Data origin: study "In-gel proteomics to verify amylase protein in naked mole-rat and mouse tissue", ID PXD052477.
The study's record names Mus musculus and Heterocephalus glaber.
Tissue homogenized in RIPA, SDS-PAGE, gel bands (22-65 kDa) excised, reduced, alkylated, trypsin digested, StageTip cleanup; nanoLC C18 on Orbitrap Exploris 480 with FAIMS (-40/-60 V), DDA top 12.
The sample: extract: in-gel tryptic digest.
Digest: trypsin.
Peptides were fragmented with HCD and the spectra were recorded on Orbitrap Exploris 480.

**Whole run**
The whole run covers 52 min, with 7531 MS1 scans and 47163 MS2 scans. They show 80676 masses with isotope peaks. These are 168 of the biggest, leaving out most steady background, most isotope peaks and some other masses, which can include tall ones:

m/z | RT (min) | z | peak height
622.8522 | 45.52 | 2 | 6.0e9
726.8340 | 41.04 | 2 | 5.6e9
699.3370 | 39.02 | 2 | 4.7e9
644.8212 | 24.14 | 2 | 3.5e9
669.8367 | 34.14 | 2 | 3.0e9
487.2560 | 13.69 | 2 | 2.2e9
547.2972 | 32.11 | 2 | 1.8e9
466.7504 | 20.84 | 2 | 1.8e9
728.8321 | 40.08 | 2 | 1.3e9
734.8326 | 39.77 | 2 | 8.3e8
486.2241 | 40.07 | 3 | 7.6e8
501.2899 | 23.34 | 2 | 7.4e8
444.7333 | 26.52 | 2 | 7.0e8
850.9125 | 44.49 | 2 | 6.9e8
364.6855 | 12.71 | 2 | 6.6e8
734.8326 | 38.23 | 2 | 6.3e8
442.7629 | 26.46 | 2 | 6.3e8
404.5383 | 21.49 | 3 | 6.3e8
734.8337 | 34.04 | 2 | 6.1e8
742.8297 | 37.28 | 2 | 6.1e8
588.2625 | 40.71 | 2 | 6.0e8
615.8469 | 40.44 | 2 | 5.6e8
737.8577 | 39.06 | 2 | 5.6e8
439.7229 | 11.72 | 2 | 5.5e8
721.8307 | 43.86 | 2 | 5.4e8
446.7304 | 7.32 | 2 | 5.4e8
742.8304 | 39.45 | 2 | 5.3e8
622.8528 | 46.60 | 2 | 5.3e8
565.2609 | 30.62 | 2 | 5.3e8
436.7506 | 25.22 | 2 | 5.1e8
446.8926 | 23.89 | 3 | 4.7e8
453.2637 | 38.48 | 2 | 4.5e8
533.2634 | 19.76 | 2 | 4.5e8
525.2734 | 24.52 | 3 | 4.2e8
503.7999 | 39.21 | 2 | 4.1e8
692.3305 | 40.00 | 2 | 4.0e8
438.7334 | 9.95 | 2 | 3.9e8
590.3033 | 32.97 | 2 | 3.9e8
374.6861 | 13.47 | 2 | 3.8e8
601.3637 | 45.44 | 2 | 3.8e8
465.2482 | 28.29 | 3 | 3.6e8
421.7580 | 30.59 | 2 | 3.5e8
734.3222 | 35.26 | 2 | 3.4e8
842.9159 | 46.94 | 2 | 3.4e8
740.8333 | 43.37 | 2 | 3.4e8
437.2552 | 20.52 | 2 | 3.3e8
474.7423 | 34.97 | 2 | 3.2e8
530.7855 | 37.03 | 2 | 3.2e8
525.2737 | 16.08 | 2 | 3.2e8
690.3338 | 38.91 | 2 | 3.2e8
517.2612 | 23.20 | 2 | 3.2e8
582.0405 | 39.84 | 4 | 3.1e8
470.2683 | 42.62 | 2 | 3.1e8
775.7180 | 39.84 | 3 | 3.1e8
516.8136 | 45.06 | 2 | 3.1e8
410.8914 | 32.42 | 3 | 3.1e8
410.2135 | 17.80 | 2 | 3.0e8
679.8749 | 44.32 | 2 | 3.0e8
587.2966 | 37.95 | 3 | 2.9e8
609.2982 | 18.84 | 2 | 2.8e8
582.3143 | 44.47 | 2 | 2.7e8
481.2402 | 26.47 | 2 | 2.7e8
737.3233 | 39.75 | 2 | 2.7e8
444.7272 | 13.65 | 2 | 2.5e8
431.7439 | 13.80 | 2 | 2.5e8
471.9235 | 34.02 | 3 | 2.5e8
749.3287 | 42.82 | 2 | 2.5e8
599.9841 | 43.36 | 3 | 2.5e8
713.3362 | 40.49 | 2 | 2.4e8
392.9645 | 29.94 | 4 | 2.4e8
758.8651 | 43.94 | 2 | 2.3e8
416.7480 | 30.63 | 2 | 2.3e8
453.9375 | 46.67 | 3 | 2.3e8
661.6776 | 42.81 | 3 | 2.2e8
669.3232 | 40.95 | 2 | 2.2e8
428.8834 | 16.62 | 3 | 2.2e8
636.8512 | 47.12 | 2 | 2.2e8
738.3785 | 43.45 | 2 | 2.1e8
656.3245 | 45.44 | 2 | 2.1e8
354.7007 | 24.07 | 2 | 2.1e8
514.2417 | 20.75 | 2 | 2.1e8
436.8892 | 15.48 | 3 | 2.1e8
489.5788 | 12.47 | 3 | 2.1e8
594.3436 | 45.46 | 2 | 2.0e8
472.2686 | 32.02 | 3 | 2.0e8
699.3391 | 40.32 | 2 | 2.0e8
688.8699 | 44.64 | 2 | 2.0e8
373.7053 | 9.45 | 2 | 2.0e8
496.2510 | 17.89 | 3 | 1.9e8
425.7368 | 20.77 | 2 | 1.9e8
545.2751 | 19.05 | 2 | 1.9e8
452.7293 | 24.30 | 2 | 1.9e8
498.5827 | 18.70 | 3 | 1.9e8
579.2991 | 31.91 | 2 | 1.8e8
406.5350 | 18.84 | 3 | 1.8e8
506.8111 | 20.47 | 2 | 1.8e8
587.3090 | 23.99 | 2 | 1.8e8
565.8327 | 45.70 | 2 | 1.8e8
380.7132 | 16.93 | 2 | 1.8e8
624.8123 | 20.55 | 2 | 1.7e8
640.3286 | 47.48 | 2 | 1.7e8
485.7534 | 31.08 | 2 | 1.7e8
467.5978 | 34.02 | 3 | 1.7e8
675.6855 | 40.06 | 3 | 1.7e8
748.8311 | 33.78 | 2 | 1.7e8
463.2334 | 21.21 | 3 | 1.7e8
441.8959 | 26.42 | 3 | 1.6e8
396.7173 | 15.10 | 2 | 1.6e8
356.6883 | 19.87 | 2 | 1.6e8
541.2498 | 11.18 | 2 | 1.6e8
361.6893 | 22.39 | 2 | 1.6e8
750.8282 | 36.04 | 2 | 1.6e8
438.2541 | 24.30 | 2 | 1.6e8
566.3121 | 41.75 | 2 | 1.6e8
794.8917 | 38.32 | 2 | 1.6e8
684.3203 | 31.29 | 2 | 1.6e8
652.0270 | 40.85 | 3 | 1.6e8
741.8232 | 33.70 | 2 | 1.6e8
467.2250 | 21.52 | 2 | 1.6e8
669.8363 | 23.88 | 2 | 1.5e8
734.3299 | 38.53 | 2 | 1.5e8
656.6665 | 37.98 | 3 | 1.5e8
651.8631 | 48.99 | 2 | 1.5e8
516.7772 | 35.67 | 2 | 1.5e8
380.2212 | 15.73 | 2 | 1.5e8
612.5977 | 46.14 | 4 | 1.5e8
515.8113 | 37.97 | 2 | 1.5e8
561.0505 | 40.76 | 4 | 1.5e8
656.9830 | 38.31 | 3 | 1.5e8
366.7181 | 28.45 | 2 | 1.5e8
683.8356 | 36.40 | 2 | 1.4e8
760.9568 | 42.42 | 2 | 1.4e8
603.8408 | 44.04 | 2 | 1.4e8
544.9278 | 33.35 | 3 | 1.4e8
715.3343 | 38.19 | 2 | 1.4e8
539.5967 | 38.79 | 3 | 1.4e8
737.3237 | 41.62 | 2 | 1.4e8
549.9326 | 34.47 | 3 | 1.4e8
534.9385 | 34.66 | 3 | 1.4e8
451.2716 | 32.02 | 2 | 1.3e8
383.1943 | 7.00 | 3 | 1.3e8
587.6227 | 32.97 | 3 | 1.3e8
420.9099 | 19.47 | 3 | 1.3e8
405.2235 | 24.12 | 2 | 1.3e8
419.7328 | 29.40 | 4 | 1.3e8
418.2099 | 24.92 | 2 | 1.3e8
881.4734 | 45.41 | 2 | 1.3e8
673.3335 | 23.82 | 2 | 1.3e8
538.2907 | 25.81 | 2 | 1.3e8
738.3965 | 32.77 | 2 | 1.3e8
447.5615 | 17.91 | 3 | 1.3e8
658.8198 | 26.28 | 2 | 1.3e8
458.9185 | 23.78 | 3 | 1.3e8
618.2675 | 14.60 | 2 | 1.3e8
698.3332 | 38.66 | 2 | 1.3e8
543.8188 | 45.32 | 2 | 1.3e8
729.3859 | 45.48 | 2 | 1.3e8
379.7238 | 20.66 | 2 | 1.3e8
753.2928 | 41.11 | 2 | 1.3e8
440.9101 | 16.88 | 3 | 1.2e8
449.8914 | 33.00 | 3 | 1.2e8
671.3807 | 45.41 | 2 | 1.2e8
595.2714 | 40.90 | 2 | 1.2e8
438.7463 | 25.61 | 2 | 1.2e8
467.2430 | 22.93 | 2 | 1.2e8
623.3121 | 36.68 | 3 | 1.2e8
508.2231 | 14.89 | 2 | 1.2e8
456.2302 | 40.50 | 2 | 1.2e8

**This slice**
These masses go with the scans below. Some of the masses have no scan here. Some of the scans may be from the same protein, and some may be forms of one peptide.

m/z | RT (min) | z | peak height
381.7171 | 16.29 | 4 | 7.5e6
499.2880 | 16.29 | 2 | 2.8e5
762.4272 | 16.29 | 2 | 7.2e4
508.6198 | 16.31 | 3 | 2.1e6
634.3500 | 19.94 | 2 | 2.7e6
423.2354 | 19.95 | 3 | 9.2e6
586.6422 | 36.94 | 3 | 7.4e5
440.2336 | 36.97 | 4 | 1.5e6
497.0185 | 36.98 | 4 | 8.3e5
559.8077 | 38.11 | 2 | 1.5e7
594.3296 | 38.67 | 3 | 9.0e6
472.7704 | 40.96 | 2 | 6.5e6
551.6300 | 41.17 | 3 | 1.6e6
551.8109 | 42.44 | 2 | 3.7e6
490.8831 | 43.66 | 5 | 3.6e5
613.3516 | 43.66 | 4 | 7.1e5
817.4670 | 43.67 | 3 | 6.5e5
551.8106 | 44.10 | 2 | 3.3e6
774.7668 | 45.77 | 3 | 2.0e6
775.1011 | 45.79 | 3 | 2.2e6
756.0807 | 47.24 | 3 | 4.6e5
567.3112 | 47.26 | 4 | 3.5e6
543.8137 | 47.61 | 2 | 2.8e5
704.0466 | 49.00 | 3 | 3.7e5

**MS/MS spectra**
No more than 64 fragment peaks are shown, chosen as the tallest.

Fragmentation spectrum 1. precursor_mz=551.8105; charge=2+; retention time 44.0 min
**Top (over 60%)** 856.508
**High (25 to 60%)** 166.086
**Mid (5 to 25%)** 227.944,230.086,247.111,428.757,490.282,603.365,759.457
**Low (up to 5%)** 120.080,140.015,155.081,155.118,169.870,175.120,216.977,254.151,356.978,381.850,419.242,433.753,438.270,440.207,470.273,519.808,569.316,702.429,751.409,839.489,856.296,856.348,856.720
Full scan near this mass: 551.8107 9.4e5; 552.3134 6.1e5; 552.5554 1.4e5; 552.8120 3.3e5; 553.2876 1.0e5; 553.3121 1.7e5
Top candidate: VM[Oxidation]PGVLAMIR [0.99]
From: glutathione transferase (LOC101726608, A0AAX6P4B8, Heterocephalus glaber)
Interpreted peaks: y8 = 856.508, y5 = 603.365, y8^2 = 428.757, y7 = 759.457, y4 = 490.282, b2 = 247.111, int PGV = 254.151, y1 = 175.120, precursor-CH4SO^2 = 519.808, int PGVLA = 438.270, y8-NH3 = 839.489, y6 = 702.429, int PG = 155.081, int PGVLAM = 569.316, y3 = 419.242

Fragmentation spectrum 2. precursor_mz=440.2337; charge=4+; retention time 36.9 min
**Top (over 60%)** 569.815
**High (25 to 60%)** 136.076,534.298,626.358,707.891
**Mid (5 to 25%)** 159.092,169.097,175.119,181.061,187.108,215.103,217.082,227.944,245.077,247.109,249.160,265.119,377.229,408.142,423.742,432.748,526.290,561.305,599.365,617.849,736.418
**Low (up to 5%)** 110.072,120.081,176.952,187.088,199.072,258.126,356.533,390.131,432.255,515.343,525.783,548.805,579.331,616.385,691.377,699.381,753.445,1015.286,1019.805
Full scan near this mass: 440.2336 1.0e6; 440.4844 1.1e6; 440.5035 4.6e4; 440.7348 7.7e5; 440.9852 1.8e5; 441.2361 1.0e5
Top candidate: VDEYLAWQHTALRR [0.99]
From: glutathione transferase (LOC101726608, A0AAX6P4B8, Heterocephalus glaber)
Interpreted peaks: y9^2 = 569.815, y10^2 = 626.358, immonium Y = 136.076, y11^2 = 707.891, y8^2 = 534.298, int DE = 245.077, int DE-CO = 217.082, y1 = 175.119, b2 = 215.103, a2 = 187.108, y7-NH3^2 = 432.748, y9-NH3^2 = 561.305, y6^2 = 377.229, immonium W = 159.092, int DEY = 408.142, y10-NH3^2 = 617.849, y5-NH3 = 599.365, y6-NH3 = 736.418, y8-NH3^2 isotope = 526.290, y5 = 616.385, y8-NH3^2 = 525.783, y6 = 753.445, y11-NH3^2 = 699.381, int DEY-H2O = 390.131, y7-H2O^2 = 432.255, immonium H = 110.072, y4 = 515.343, int AW = 258.126, y8^3 = 356.533

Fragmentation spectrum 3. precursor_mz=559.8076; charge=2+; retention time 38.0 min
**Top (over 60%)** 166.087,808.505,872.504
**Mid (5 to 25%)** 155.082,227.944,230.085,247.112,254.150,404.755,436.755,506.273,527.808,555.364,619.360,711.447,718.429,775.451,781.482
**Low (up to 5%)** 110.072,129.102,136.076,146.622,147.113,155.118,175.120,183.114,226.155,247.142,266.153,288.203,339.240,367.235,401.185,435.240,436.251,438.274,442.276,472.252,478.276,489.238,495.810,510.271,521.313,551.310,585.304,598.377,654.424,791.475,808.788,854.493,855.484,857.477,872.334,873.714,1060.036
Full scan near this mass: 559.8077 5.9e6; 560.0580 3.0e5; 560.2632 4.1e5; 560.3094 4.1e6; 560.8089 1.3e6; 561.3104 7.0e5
Against scan 1, this peptide measures about 15.99 Da heavier. Shared peaks include scan 1's b2 and y1. Moved by the same mass: that scan's y3 to 435.240, y4 to 506.273, y5 to 619.360, y6 to 718.429, y7 to 775.451.
Top candidate: VM[Oxidation]PGVLAM[Oxidation]IR [0.99]
From: glutathione transferase (LOC101726608, A0AAX6P4B8, Heterocephalus glaber)
Interpreted peaks: y8-CH4SO = 808.505, y8 = 872.504, y8^2 = 436.755, y5 = 619.360, y7 = 775.451, b2 = 247.112, y4 = 506.273, y6 = 718.429, y5-CH4SO = 555.364, precursor-CH4SO^2 = 527.808, y8-CH4SO^2 = 404.755, int PGV = 254.150, y7-CH4SO = 711.447, y1 = 175.120, y4-CH4SO = 442.276, b2-CH4SO = 183.114, y9-CH4SO^2 = 478.276, y8-NH3 = 855.484, int PGVLA = 438.274, y3 = 435.240, int PGVL = 367.235, b4 = 401.185, y2 = 288.203, int PGVLAM[Oxidation] = 585.304, y9^2 = 510.271

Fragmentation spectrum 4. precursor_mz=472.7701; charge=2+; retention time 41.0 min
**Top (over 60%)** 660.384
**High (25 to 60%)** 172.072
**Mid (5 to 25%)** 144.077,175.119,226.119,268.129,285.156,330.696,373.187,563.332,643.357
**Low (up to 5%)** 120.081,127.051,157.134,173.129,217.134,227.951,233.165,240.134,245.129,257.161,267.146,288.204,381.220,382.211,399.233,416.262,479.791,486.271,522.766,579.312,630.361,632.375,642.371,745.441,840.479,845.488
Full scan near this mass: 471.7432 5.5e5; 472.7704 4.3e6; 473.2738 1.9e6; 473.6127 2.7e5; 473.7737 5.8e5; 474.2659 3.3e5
Top candidate: NGIPFQLR [0.99]
From: glutathione transferase (LOC101726608, A0AAX6P4B8, Heterocephalus glaber)
Interpreted peaks: y5 = 660.384, b2 = 172.072, b3 = 285.156, y5^2 = 330.696, a2 = 144.077, y4 = 563.332, y5-NH3 = 643.357, int PFQ = 373.187, b3-NH3 = 268.129, y1 = 175.119, immonium F = 120.081, y3 = 416.262, int PF-CO = 217.134, b3-H2O = 267.146, int IPFQ = 486.271, int PF = 245.129, a3 = 257.161, y3-NH3 = 399.233, y2 = 288.204, b4 = 382.211

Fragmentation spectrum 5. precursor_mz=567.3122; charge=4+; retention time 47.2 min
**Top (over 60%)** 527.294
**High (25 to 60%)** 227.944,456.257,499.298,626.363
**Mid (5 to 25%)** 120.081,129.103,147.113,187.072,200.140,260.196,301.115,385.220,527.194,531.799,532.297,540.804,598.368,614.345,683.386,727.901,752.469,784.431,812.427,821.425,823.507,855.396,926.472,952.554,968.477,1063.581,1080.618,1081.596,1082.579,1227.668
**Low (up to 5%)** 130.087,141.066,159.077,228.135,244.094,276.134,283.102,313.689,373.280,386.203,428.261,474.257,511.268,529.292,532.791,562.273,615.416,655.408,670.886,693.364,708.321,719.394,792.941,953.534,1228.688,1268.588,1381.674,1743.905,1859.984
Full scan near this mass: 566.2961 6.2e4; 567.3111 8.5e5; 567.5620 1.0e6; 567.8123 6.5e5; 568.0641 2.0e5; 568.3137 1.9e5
Top candidate: RVEAAVGENLFQEAHEIILK [0.99]
From: a variant or close relative of glutathione transferase (LOC101726608, A0AAX6P4B8, Heterocephalus glaber)
Interpreted peaks: b5 = 527.294, b6 = 626.363, b4 = 456.257, a5 = 499.298, b7 = 683.386, y10^2 = 614.345, a6 = 598.368, y9-NH3^2 = 532.297, y8 = 952.554, b8 = 812.427, b2-NH3^2 = 120.081, y2 = 260.196, b9 = 926.472, y7 = 823.507, y1 = 147.113, y1-H2O = 129.103, int GE = 187.072, int NL-CO = 200.140, y9 = 1080.618, y10 = 1227.668, y6 = 752.469, y9-H2O^2 = 531.799, int GEN = 301.115, y12^2 = 727.901, b3 = 385.220, y9-NH3 = 1063.581, y9^2 = 540.804, a8 = 784.431, y11^2 = 670.886, int NL = 228.135, b6^2 = 313.689, y3 = 373.280, y1-NH3 = 130.087, a4 = 428.261, int FQ = 276.134, int EN = 244.094, y12-NH3^2 = 719.394, y5 = 615.416, int GE-CO = 159.077, b10-H2O^2 = 511.268, int GEN-H2O = 283.102

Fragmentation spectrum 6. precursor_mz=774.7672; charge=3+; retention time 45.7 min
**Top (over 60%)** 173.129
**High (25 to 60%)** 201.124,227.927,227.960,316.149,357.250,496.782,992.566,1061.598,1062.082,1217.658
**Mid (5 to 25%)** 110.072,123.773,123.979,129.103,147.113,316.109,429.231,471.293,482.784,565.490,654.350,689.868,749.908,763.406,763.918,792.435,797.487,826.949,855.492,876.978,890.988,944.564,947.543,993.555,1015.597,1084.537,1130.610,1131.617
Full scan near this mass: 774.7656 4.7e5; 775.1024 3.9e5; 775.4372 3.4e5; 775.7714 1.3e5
Top candidate: TVDLLKGQHLSDAFVQVNPLK [0.99]
From: glutathione transferase (LOC101726608, A0AAX6P4B8, Heterocephalus glaber)
Interpreted peaks: a2 = 173.129, b3 = 316.149, y11 = 1217.658, y3 = 357.250, b2 = 201.124, y19^2 = 1061.598, b9 = 992.566, b9^2 = 496.782, y7 = 797.487, y1-H2O = 129.103, y4 = 471.293, b13^2 = 689.868, y9 = 1015.597, y16^2 = 890.988, immonium H = 110.072, b14^2 = 763.406, y17^2 = 947.543, y8 = 944.564, b16^2 = 876.978, y1 = 147.113, y15^2 = 826.949, b8 = 855.492, y10 isotope = 1131.617, y10 = 1130.610, b12^2 = 654.350, b4 = 429.231

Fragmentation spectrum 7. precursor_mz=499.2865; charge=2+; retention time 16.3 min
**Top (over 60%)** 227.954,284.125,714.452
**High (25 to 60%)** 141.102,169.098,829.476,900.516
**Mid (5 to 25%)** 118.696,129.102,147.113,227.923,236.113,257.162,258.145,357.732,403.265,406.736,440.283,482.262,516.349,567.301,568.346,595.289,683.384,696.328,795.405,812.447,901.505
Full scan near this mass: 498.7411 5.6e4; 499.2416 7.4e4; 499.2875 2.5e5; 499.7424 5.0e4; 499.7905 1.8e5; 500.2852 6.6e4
Top candidate: PADPTIKQK [0.99]
From: glutathione transferase (LOC101726608, A0AAX6P4B8, Heterocephalus glaber)
Interpreted peaks: y6 = 714.452, b3 = 284.125, y7 = 829.476, a2 = 141.102, y8 = 900.516, b2 = 169.098, y3 = 403.265, y1-H2O = 129.102, y1 = 147.113, int PTIKQ = 568.346, y7-NH3^2 = 406.736, y6^2 = 357.732, y7-NH3 = 812.447, y2-H2O = 257.162, y2-NH3 = 258.145, y4 = 516.349

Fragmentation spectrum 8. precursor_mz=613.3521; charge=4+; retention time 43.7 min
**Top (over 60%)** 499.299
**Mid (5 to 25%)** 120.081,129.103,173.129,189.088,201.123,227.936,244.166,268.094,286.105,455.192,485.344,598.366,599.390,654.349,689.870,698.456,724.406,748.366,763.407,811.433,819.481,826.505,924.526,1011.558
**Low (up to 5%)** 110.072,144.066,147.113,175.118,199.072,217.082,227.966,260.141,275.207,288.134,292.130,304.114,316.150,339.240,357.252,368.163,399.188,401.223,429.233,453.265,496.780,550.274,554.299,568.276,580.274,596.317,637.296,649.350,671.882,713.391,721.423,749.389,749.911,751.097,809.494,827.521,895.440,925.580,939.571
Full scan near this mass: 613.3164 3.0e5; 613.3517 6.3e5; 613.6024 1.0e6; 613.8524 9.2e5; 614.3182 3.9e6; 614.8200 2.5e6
Relative to scan 6, the neutral mass is about 128.10 Da heavier. The peaks in common include that scan's b2, b3, b4, b9^2, b12^2, b13^2, b14^2 and y1. Moved by the same mass: that scan's y3 to 485.344 (y4 here), y4 to 599.390 (y5 here), y7 to 925.580 (y8 here).
Top candidate: TVDLLKGQHLSDAFVQVNPLKK [0.99]
From: glutathione transferase (LOC101726608, A0AAX6P4B8, Heterocephalus glaber)
Interpreted peaks: a2 = 173.129, immonium F = 120.081, b13^2 = 689.870, y1-H2O = 129.103, b2 = 201.123, y7 = 826.505, y4 = 485.344, y6 = 698.456, y5 = 599.390, b12^2 = 654.349, b14^2 = 763.407, y1 = 147.113, y7-NH3 = 809.494, b3 = 316.150, int PLK = 339.240, y2 = 275.207, b9^2 = 496.780, immonium H = 110.072, y8 = 925.580, b4 = 429.233
Another precursor seems to contribute: DTSLSGFYIPK (2+), giving b2 = 217.082, y2 = 244.166, b3 = 304.114, y3 = 357.252, y6 = 724.406, y7 = 811.433

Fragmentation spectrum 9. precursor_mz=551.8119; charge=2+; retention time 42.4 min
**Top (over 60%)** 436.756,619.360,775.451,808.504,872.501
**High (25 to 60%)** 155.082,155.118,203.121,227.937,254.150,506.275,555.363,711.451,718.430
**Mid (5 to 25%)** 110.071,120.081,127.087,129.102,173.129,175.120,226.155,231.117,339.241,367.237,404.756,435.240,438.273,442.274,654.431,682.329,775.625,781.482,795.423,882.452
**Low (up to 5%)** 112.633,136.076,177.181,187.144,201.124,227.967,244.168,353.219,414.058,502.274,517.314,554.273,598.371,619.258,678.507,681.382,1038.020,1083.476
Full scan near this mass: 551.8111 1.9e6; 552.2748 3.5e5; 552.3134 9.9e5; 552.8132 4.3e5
Relative to scan 3, the neutral mass is about 15.99 Da lighter. The peaks in common include that scan's y1, y3, y4, y5, y6, y7, y8 and y8^2. Moved by the same mass, divided by the ion's charge: that scan's b2 to 231.117, y9^2 to 502.274.
Top candidate: VMPGVLAM[Oxidation]IR [0.99]
From: glutathione transferase (LOC101726608, A0AAX6P4B8, Heterocephalus glaber)
Interpreted peaks: y8-CH4SO = 808.504, y8^2 = 436.756, y7 = 775.451, y5 = 619.360, y8 = 872.501, a2 = 203.121, int PG = 155.082, y4 = 506.275, y7-CH4SO = 711.451, int PGV = 254.150, y6 = 718.430, y5-CH4SO = 555.363, y8-CH4SO^2 = 404.756, y6-CH4SO = 654.431, b2 = 231.117, int PG-CO = 127.087, int PGVL = 367.237, y1 = 175.120, y3 = 435.240, int PGVLA = 438.273, y9^2 = 502.274

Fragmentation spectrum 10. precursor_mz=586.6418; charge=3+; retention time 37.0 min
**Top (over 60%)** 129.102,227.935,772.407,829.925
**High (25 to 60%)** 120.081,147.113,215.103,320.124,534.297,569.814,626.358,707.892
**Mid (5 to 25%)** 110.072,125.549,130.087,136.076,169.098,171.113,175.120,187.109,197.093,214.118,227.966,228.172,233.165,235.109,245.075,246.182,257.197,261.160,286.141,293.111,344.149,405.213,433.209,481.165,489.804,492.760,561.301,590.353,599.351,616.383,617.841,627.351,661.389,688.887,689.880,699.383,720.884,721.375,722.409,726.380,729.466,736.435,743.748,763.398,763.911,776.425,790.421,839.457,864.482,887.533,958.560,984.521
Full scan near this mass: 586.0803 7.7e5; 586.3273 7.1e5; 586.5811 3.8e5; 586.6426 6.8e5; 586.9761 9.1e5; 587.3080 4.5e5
The same neutral mass as scan 2, in a different charge state and at about the same time. The peaks in common include scan 2's b2, y1, y5, y8^2, y9^2, y10^2 and y11^2.
Top candidate: VDEYLAWQHTALRR [0.99]
From: glutathione transferase (LOC101726608, A0AAX6P4B8, Heterocephalus glaber)
Interpreted peaks: y13^2 = 829.925, y12^2 = 772.407, y10^2 = 626.358, y9^2 = 569.814, y11^2 = 707.892, b2 = 215.103, y8^2 = 534.297, immonium Y = 136.076, y1 = 175.120, a2 = 187.109, immonium H = 110.072, y5 = 616.383, b3 = 344.149, y12-H2O^2 = 763.398, y6-NH3 = 736.435, y12-NH3^2 = 763.911, y11-NH3^2 = 699.383, int DE = 245.075, y7-NH3 = 864.482, y10-NH3^2 = 617.841, y9-NH3^2 = 561.301, b2-H2O = 197.093
Another precursor seems to contribute: IGDFIVKKPM[Oxidation]VLGHEASGTVVK (4+), giving y1 = 147.113, b2 = 171.113, y2 = 246.182, b3 = 286.141, b4 = 433.209, y6 = 590.353, y7 = 661.389

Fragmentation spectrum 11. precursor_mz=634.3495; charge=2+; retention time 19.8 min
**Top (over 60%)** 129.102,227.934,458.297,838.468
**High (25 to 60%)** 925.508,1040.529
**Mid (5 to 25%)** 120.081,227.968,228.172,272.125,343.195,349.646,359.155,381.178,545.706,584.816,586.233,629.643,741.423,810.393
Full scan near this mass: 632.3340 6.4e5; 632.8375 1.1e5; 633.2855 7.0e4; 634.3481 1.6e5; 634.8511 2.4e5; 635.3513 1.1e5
Top candidate: VKDSPPADPTIK [0.99]
From: glutathione transferase (LOC101726608, A0AAX6P4B8, Heterocephalus glaber)
Interpreted peaks: y1-H2O = 129.102, y8 = 838.468, y4 = 458.297, y10 = 1040.529, y9 = 925.508, int PPAD = 381.178, y7 = 741.423, b8 = 810.393, b2 = 228.172, y11^2 = 584.816, b3 = 343.195

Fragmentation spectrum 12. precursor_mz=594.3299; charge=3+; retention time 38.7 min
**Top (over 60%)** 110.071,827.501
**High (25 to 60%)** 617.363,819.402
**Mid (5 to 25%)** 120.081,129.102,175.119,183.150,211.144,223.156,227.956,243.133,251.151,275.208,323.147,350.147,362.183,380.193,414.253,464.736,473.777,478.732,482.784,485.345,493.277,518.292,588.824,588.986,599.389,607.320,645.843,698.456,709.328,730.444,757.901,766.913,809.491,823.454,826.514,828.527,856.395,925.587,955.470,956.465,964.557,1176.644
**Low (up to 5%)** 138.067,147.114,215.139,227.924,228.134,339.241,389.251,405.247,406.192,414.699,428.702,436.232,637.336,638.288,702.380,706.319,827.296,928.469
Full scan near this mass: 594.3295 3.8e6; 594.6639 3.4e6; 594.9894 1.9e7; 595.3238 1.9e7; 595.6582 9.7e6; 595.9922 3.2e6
Against scan 8, the neutral mass is about 669.41 Da lighter. Shared peaks include scan 8's y1, y2, y4, y5, y6, y7 and y8. Moved by the same mass, divided by the ion's charge: scan 8's b14^2 to 428.702 (b8^2 here).
Top candidate: GQHLSDAFVQVNPLKK [0.99]
From: glutathione transferase (LOC101726608, A0AAX6P4B8, Heterocephalus glaber)
Interpreted peaks: immonium H = 110.071, b8 = 856.395, b7 = 709.328, immonium F = 120.081, y7 = 826.514, y4 = 485.345, y6 = 698.456, y7-NH3 = 809.491, y5 = 599.389, y1-H2O = 129.102, y8 = 925.587, b9 = 955.470, y2 = 275.208, b3 = 323.147, int PLK = 339.241, y1 = 147.114, b6 = 638.288, y7-NH3^2 = 405.247, b8^2 = 428.702, b4 = 436.232
Another precursor seems to contribute: HLEINPDHPIVETLR (3+), giving y1 = 175.119, b2 = 251.151, b3 = 380.193, y3 = 389.251, b4 = 493.277, y4 = 518.292, b5 = 607.320, y5 = 617.363, y6 = 730.444, b7 = 819.402, y7 = 827.501, b8 = 956.465, y8 = 964.557, y10 = 1176.644

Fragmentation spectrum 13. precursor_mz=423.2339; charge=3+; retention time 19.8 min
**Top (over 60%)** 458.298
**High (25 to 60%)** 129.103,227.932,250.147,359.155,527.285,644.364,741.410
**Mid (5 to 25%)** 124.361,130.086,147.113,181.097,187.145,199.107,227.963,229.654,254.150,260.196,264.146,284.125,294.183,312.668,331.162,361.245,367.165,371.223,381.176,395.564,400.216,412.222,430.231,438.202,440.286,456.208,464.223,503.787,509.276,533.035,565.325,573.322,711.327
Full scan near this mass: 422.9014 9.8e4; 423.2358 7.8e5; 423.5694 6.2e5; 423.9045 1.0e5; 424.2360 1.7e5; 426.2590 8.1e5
Top candidate: VKDSPPADPTIK [0.99]
From: glutathione transferase (LOC101726608, A0AAX6P4B8, Heterocephalus glaber)
Interpreted peaks: y4 = 458.298, y7 = 741.410, y1-H2O = 129.103, b5 = 527.285, y6 = 644.364, b4 = 430.231, y5 = 573.322, y1 = 147.113, y2 = 260.196, int KDS = 331.162, int PAD = 284.125, b5^2 = 264.146, y4-H2O = 440.286, b4-H2O = 412.222, int PT = 199.107, int PPAD = 381.176, int PT-H2O = 181.097, y1-NH3 = 130.086, b6^2 = 312.668, b5-H2O = 509.276, y3 = 361.245, y4^2 = 229.654

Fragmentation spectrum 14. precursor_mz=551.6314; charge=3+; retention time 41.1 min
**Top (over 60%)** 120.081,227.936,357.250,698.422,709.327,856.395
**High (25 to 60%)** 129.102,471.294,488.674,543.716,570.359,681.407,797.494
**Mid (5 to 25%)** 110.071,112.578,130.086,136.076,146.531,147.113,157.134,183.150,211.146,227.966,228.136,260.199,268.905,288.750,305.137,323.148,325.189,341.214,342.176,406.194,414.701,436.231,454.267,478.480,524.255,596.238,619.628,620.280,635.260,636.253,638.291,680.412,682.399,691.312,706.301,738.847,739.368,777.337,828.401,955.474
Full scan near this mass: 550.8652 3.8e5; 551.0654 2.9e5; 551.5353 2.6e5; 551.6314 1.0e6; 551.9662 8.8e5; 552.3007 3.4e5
Against scan 12, this peptide measures about 128.10 Da lighter. Shared peaks include that scan's b3, b4, b6, b7, b8, b9 and y1. Shifted by that mass: scan 12's y4 to 357.250 (y3 here), y5 to 471.294 (y4 here), y6 to 570.359 (y5 here), y7 to 698.422 (y6 here), y8 to 797.494 (y7 here).
Top candidate: GQHLSDAFVQVNPLK [0.99]
From: glutathione transferase (LOC101726608, A0AAX6P4B8, Heterocephalus glaber)
Interpreted peaks: immonium F = 120.081, y6 = 698.422, y3 = 357.250, b7 = 709.327, b8 = 856.395, y5 = 570.359, y7 = 797.494, y1-H2O = 129.102, y4 = 471.294, b6 = 638.291, y1 = 147.113, b4 = 436.231, immonium H = 110.071, a8 = 828.401, b3 = 323.148, int VQ = 228.136, int PL-CO = 183.150, int NPL = 325.189, y4-NH3 = 454.267, b7-H2O = 691.312, b3-H2O = 305.137, b6-H2O = 620.280, int PL = 211.146, int QVN = 342.176, y1-NH3 = 130.086, b9 = 955.474, y2 = 260.199

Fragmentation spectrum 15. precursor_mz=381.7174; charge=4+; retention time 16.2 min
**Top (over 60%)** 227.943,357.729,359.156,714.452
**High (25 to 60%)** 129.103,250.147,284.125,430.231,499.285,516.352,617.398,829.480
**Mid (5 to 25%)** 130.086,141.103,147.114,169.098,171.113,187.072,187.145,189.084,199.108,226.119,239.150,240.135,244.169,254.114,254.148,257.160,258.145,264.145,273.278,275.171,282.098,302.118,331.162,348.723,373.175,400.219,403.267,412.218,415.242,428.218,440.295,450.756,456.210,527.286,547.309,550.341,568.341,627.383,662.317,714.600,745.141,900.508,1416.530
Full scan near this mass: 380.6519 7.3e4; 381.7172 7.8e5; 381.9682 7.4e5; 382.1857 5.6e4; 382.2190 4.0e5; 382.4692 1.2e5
Against scan 13, this peptide measures about 256.16 Da heavier. Recurring here: scan 13's b4, b5, b5^2 and y1. Shifted by that mass, divided by the ion's charge: scan 13's y2 to 516.352 (y4 here), y3 to 617.398 (y5 here), y4 to 714.452 (y6 here), y4^2 to 357.729 (y6^2 here), y5 to 829.480 (y7 here).
Top candidate: VKDSPPADPTIKQK [0.99]
From: glutathione transferase (LOC101726608, A0AAX6P4B8, Heterocephalus glaber)
Interpreted peaks: y6^2 = 357.729, y6 = 714.452, int PAD = 284.125, y1-H2O = 129.103, b4 = 430.231, y9^2 = 499.285, y5 = 617.398, y4 = 516.352, y7 = 829.480, int PA-CO = 141.103, y7^2 = 415.242, b5 = 527.286, y3 = 403.267, int PA = 169.098, y8 = 900.508, int KDS = 331.162, int PT-CO = 171.113, y2-NH3 = 258.145, b5^2 = 264.145, b4-H2O = 412.218, y2 = 275.171, y6-H2O^2 = 348.723, y2-H2O = 257.160, y1 = 147.114, y1-NH3 = 130.086, int AD = 187.072, int PT = 199.108, y8^2 = 450.756

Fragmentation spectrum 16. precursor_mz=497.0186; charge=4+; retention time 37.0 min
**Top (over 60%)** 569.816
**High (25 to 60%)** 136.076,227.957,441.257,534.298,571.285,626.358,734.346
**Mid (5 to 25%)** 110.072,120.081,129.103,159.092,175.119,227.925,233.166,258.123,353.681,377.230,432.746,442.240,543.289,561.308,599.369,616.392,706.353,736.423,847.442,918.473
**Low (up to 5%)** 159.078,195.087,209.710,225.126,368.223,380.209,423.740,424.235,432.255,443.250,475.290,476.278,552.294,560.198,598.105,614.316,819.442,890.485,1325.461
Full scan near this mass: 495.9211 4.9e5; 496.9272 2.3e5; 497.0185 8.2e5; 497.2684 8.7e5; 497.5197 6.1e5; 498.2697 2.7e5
Relative to scan 2, this peptide measures about 227.14 Da heavier. Recurring here: that scan's y1, y5, y6^2, y8^2, y9^2 and y10^2. Shifted by that mass: that scan's b2 to 442.240 (b4 here).
Top candidate: ARVDEYLAWQHTALRR [0.99]
From: glutathione transferase (LOC101726608, A0AAX6P4B8, Heterocephalus glaber)
Interpreted peaks: y9^2 = 569.816, b5 = 571.285, b6 = 734.346, y8^2 = 534.298, immonium Y = 136.076, y7^2 = 441.257, y10^2 = 626.358, b4 = 442.240, b7 = 847.442, a6 = 706.353, y9-NH3^2 = 561.308, immonium W = 159.092, y1 = 175.119, a5 = 543.289, y7-NH3^2 = 432.746, immonium H = 110.072, y6^2 = 377.230, b8 = 918.473, y5 = 616.392, y6-NH3 = 736.423, y5-NH3 = 599.369, int AW = 258.123, a7 = 819.442, b4-H2O = 424.235, y9^3 = 380.209, y6-H2O^2 = 368.223, y7-H2O^2 = 432.255

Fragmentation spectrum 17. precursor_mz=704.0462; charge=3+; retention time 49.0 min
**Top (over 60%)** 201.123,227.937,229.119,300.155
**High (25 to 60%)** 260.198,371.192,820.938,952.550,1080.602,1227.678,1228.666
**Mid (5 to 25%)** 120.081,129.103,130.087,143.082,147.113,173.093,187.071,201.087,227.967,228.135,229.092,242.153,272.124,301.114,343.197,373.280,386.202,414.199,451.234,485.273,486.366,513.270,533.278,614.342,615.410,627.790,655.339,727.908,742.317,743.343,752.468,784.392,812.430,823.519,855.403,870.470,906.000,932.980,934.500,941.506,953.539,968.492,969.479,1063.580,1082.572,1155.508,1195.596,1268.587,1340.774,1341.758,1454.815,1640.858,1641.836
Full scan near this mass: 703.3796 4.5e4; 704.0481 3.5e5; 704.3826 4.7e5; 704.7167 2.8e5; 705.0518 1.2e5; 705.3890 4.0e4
Relative to scan 5, this peptide measures about 156.10 Da lighter. Recurring here: scan 5's y5, y6, y7, y8, y9, y10, y10^2 and y12^2. Shifted by that mass: that scan's b3 to 229.119 (b2 here), b4 to 300.155 (b3 here), b5 to 371.192 (b4 here).
Top candidate: VEAAVGENLFQEAHEIILK [0.99]
From: glutathione transferase (LOC101726608, A0AAX6P4B8, Heterocephalus glaber)
Interpreted peaks: b2 = 229.119, a2 = 201.123, b3 = 300.155, y10 = 1227.678, y14^2 = 820.938, y9 = 1080.602, y2 = 260.198, b4 = 371.192, y8 = 952.550, int GEN = 301.114, y15^2 = 870.470, y1 = 147.113, y7 = 823.519, immonium F = 120.081, y6 = 752.468, y1-H2O = 129.103, y12^2 = 727.908, y3 = 373.280, y9-NH3 = 1063.580, a4 = 343.197, int EAA = 272.124, y4 = 486.366, y17^2 = 941.506, y10^2 = 614.342, y11 = 1340.774, y16^2 = 906.000, y12 = 1454.815, int GENL = 414.199, y1-NH3 = 130.087, int EA = 201.087, y5 = 615.410, y14 = 1640.858, int NL = 228.135, int GE = 187.071, int AA = 143.082, y17-NH3^2 = 932.980, int AHEI = 451.234, int EA-CO = 173.093, y14-NH3^2 = 812.430

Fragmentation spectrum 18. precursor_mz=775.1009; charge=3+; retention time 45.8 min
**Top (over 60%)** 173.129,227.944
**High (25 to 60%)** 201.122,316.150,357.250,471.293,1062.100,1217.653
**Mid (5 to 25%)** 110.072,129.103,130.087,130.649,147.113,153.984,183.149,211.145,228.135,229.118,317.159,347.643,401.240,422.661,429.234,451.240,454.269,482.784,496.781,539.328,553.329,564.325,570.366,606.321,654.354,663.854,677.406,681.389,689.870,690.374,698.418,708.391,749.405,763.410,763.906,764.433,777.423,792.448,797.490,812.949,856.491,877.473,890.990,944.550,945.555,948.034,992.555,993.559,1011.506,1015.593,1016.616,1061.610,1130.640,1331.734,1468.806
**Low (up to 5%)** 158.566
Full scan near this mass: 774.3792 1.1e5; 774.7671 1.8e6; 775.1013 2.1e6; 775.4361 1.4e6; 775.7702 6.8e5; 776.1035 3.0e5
Top candidate: TVDLLKGQHLSDAFVQVNPLK picked at isotope +1 [0.99]
From: glutathione transferase (LOC101726608, A0AAX6P4B8, Heterocephalus glaber)
Interpreted peaks: a2 = 173.129, b3 = 316.150, y3 = 357.250, y11 = 1217.653, y4 = 471.293, b2 = 201.122, y1-H2O = 129.103, immonium H = 110.072, y7 = 797.490, y1 = 147.113, b9^2 = 496.781, b13^2 isotope = 690.374, y6 = 698.418, b12^2 = 654.354, y16^2 = 890.990, b4 = 429.234, y8 isotope = 945.555, y8 = 944.550, b14^2 isotope = 763.906, y9 = 1015.593, b9 isotope = 993.559, b10^2 = 553.329, y4-NH3 = 454.269, y6-NH3 = 681.389, b9 = 992.555, int PL-CO = 183.149, y5 = 570.366, b13^2 = 689.870, int DL = 229.118, int VQ = 228.135, a4 = 401.240, b14^2 = 763.410, int PL = 211.145, b15^2 = 812.949, y1-NH3 = 130.087, int KGQH = 451.240

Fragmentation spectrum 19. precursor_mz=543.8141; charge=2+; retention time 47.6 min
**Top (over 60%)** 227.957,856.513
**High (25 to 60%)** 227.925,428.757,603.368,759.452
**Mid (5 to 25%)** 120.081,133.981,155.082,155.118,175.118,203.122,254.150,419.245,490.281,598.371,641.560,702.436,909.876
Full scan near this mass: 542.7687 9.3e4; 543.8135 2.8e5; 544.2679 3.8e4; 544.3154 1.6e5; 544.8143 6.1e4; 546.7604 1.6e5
Compared with scan 1, this peptide measures about 15.99 Da lighter. Shared peaks include scan 1's y1, y3, y4, y5, y6, y7, y8 and y8^2.
Top candidate: VMPGVLAMIR [0.99]
From: glutathione transferase (LOC101726608, A0AAX6P4B8, Heterocephalus glaber)
Interpreted peaks: y8 = 856.513, y7 = 759.452, y5 = 603.368, y8^2 = 428.757, a2 = 203.122, y4 = 490.281, int PGV = 254.150, int PG = 155.082, y6 = 702.436, y3 = 419.245, y1 = 175.118

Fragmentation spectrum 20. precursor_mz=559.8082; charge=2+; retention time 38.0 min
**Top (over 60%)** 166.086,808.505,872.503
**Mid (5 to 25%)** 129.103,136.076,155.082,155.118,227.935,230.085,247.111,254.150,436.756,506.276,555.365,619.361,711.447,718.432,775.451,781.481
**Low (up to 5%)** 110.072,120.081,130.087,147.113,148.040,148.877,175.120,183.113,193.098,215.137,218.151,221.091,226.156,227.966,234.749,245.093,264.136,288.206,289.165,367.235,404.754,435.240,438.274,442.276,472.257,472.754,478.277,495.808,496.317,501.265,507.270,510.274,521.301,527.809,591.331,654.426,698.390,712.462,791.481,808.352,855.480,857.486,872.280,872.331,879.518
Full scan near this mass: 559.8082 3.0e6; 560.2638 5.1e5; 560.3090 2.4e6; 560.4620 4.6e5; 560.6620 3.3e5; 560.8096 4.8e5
The same precursor as scan 3 and at about the same time. Recurring here: that scan's y3, y4, y5, y6, y7, y8, y8^2 and y9^2.
Top candidate: VM[Oxidation]PGVLAM[Oxidation]IR [0.99]
From: glutathione transferase (LOC101726608, A0AAX6P4B8, Heterocephalus glaber)
Interpreted peaks: y8-CH4SO = 808.505, y8 = 872.503, y8^2 = 436.756, b2 = 247.111, y5 = 619.361, y7 = 775.451, int PGV = 254.150, y4 = 506.276, y6 = 718.432, y5-CH4SO = 555.365, y8-CH4SO^2 = 404.754, precursor-CH4SO^2 = 527.809, y1 = 175.120, y4-CH4SO = 442.276, b2-CH4SO = 183.113, y9-CH4SO^2 = 478.277, y8-NH3 = 855.480, y3 = 435.240, int PGVL = 367.235, y9^2 = 510.274, int PGVLA = 438.274, y2 = 288.206

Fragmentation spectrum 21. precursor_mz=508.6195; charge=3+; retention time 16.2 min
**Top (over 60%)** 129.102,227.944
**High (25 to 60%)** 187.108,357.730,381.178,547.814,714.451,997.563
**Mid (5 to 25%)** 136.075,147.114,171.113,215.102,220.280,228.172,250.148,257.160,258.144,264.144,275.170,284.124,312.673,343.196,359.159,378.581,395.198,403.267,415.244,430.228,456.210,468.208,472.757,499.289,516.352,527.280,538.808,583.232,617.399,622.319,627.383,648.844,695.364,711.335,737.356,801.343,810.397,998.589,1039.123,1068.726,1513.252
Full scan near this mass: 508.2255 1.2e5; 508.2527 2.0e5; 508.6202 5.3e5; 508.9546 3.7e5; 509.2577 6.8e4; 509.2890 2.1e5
The same neutral mass as scan 15, in a different charge state and at about the same time. The peaks in common include scan 15's y2, y3, y4, y5, y6, y6^2, y7^2 and y9^2.
Top candidate: VKDSPPADPTIKQK [0.99]
From: glutathione transferase (LOC101726608, A0AAX6P4B8, Heterocephalus glaber)
Interpreted peaks: y1-H2O = 129.102, y10^2 = 547.814, y6 = 714.451, y6^2 = 357.730, int PPAD = 381.178, y9 = 997.563, y5 = 617.399, y3 = 403.267, b8 = 810.397, y4 = 516.352, b5^2 = 264.144, y9^2 = 499.289, int PAD = 284.124, b5 = 527.280, y10-H2O^2 = 538.808, y2-H2O = 257.160, b2 = 228.172, y12^2 = 648.844, y2 = 275.170, b4 = 430.228, y2-NH3 = 258.144, b7 = 695.364, y7^2 = 415.244, y1 = 147.114, b6^2 = 312.673, b3 = 343.196

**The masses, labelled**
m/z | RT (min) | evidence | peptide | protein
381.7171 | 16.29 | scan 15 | VKDSPPADPTIKQK | glutathione transferase (A0AAX6P4B8)
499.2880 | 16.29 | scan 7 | PADPTIKQK | glutathione transferase (A0AAX6P4B8)
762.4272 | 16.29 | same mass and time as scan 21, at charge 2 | VKDSPPADPTIKQK | glutathione transferase (A0AAX6P4B8)
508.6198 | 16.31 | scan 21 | VKDSPPADPTIKQK | glutathione transferase (A0AAX6P4B8)
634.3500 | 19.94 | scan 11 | VKDSPPADPTIK | glutathione transferase (A0AAX6P4B8)
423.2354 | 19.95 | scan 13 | VKDSPPADPTIK | glutathione transferase (A0AAX6P4B8)
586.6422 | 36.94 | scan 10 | VDEYLAWQHTALRR | glutathione transferase (A0AAX6P4B8)
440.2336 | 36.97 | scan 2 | VDEYLAWQHTALRR | glutathione transferase (A0AAX6P4B8)
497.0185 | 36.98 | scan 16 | ARVDEYLAWQHTALRR | glutathione transferase (A0AAX6P4B8)
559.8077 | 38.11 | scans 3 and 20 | VM[Oxidation]PGVLAM[Oxidation]IR | glutathione transferase (A0AAX6P4B8)
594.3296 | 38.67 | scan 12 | GQHLSDAFVQVNPLKK | glutathione transferase (A0AAX6P4B8)
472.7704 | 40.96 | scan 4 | NGIPFQLR | glutathione transferase (A0AAX6P4B8)
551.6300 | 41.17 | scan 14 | GQHLSDAFVQVNPLK | glutathione transferase (A0AAX6P4B8)
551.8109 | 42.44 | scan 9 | VMPGVLAM[Oxidation]IR | glutathione transferase (A0AAX6P4B8)
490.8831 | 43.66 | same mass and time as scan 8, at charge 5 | TVDLLKGQHLSDAFVQVNPLKK | glutathione transferase (A0AAX6P4B8)
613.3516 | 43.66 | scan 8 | TVDLLKGQHLSDAFVQVNPLKK | glutathione transferase (A0AAX6P4B8)
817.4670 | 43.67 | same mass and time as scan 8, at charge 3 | TVDLLKGQHLSDAFVQVNPLKK | glutathione transferase (A0AAX6P4B8)
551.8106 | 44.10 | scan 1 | VM[Oxidation]PGVLAMIR | glutathione transferase (A0AAX6P4B8)
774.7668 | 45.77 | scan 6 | TVDLLKGQHLSDAFVQVNPLK | glutathione transferase (A0AAX6P4B8)
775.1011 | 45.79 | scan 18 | TVDLLKGQHLSDAFVQVNPLK picked at isotope +1 | glutathione transferase (A0AAX6P4B8)
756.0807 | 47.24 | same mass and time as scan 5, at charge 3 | RVEAAVGENLFQEAHEIILK | a variant or close relative of glutathione transferase (A0AAX6P4B8)
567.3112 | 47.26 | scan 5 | RVEAAVGENLFQEAHEIILK | a variant or close relative of glutathione transferase (A0AAX6P4B8)
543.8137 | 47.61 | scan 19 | VMPGVLAMIR | glutathione transferase (A0AAX6P4B8)
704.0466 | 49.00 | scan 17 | VEAAVGENLFQEAHEIILK | glutathione transferase (A0AAX6P4B8)

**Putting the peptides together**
- Scans 1, 2, 3, 4, 5, 6, 7, 8, 9, 10, 11, 12, 13, 14, 15, 16, 17, 18, 19, 20 and 21: 13 peptides of glutathione transferase (LOC101726608, A0AAX6P4B8, Heterocephalus glaber) or of its close relatives.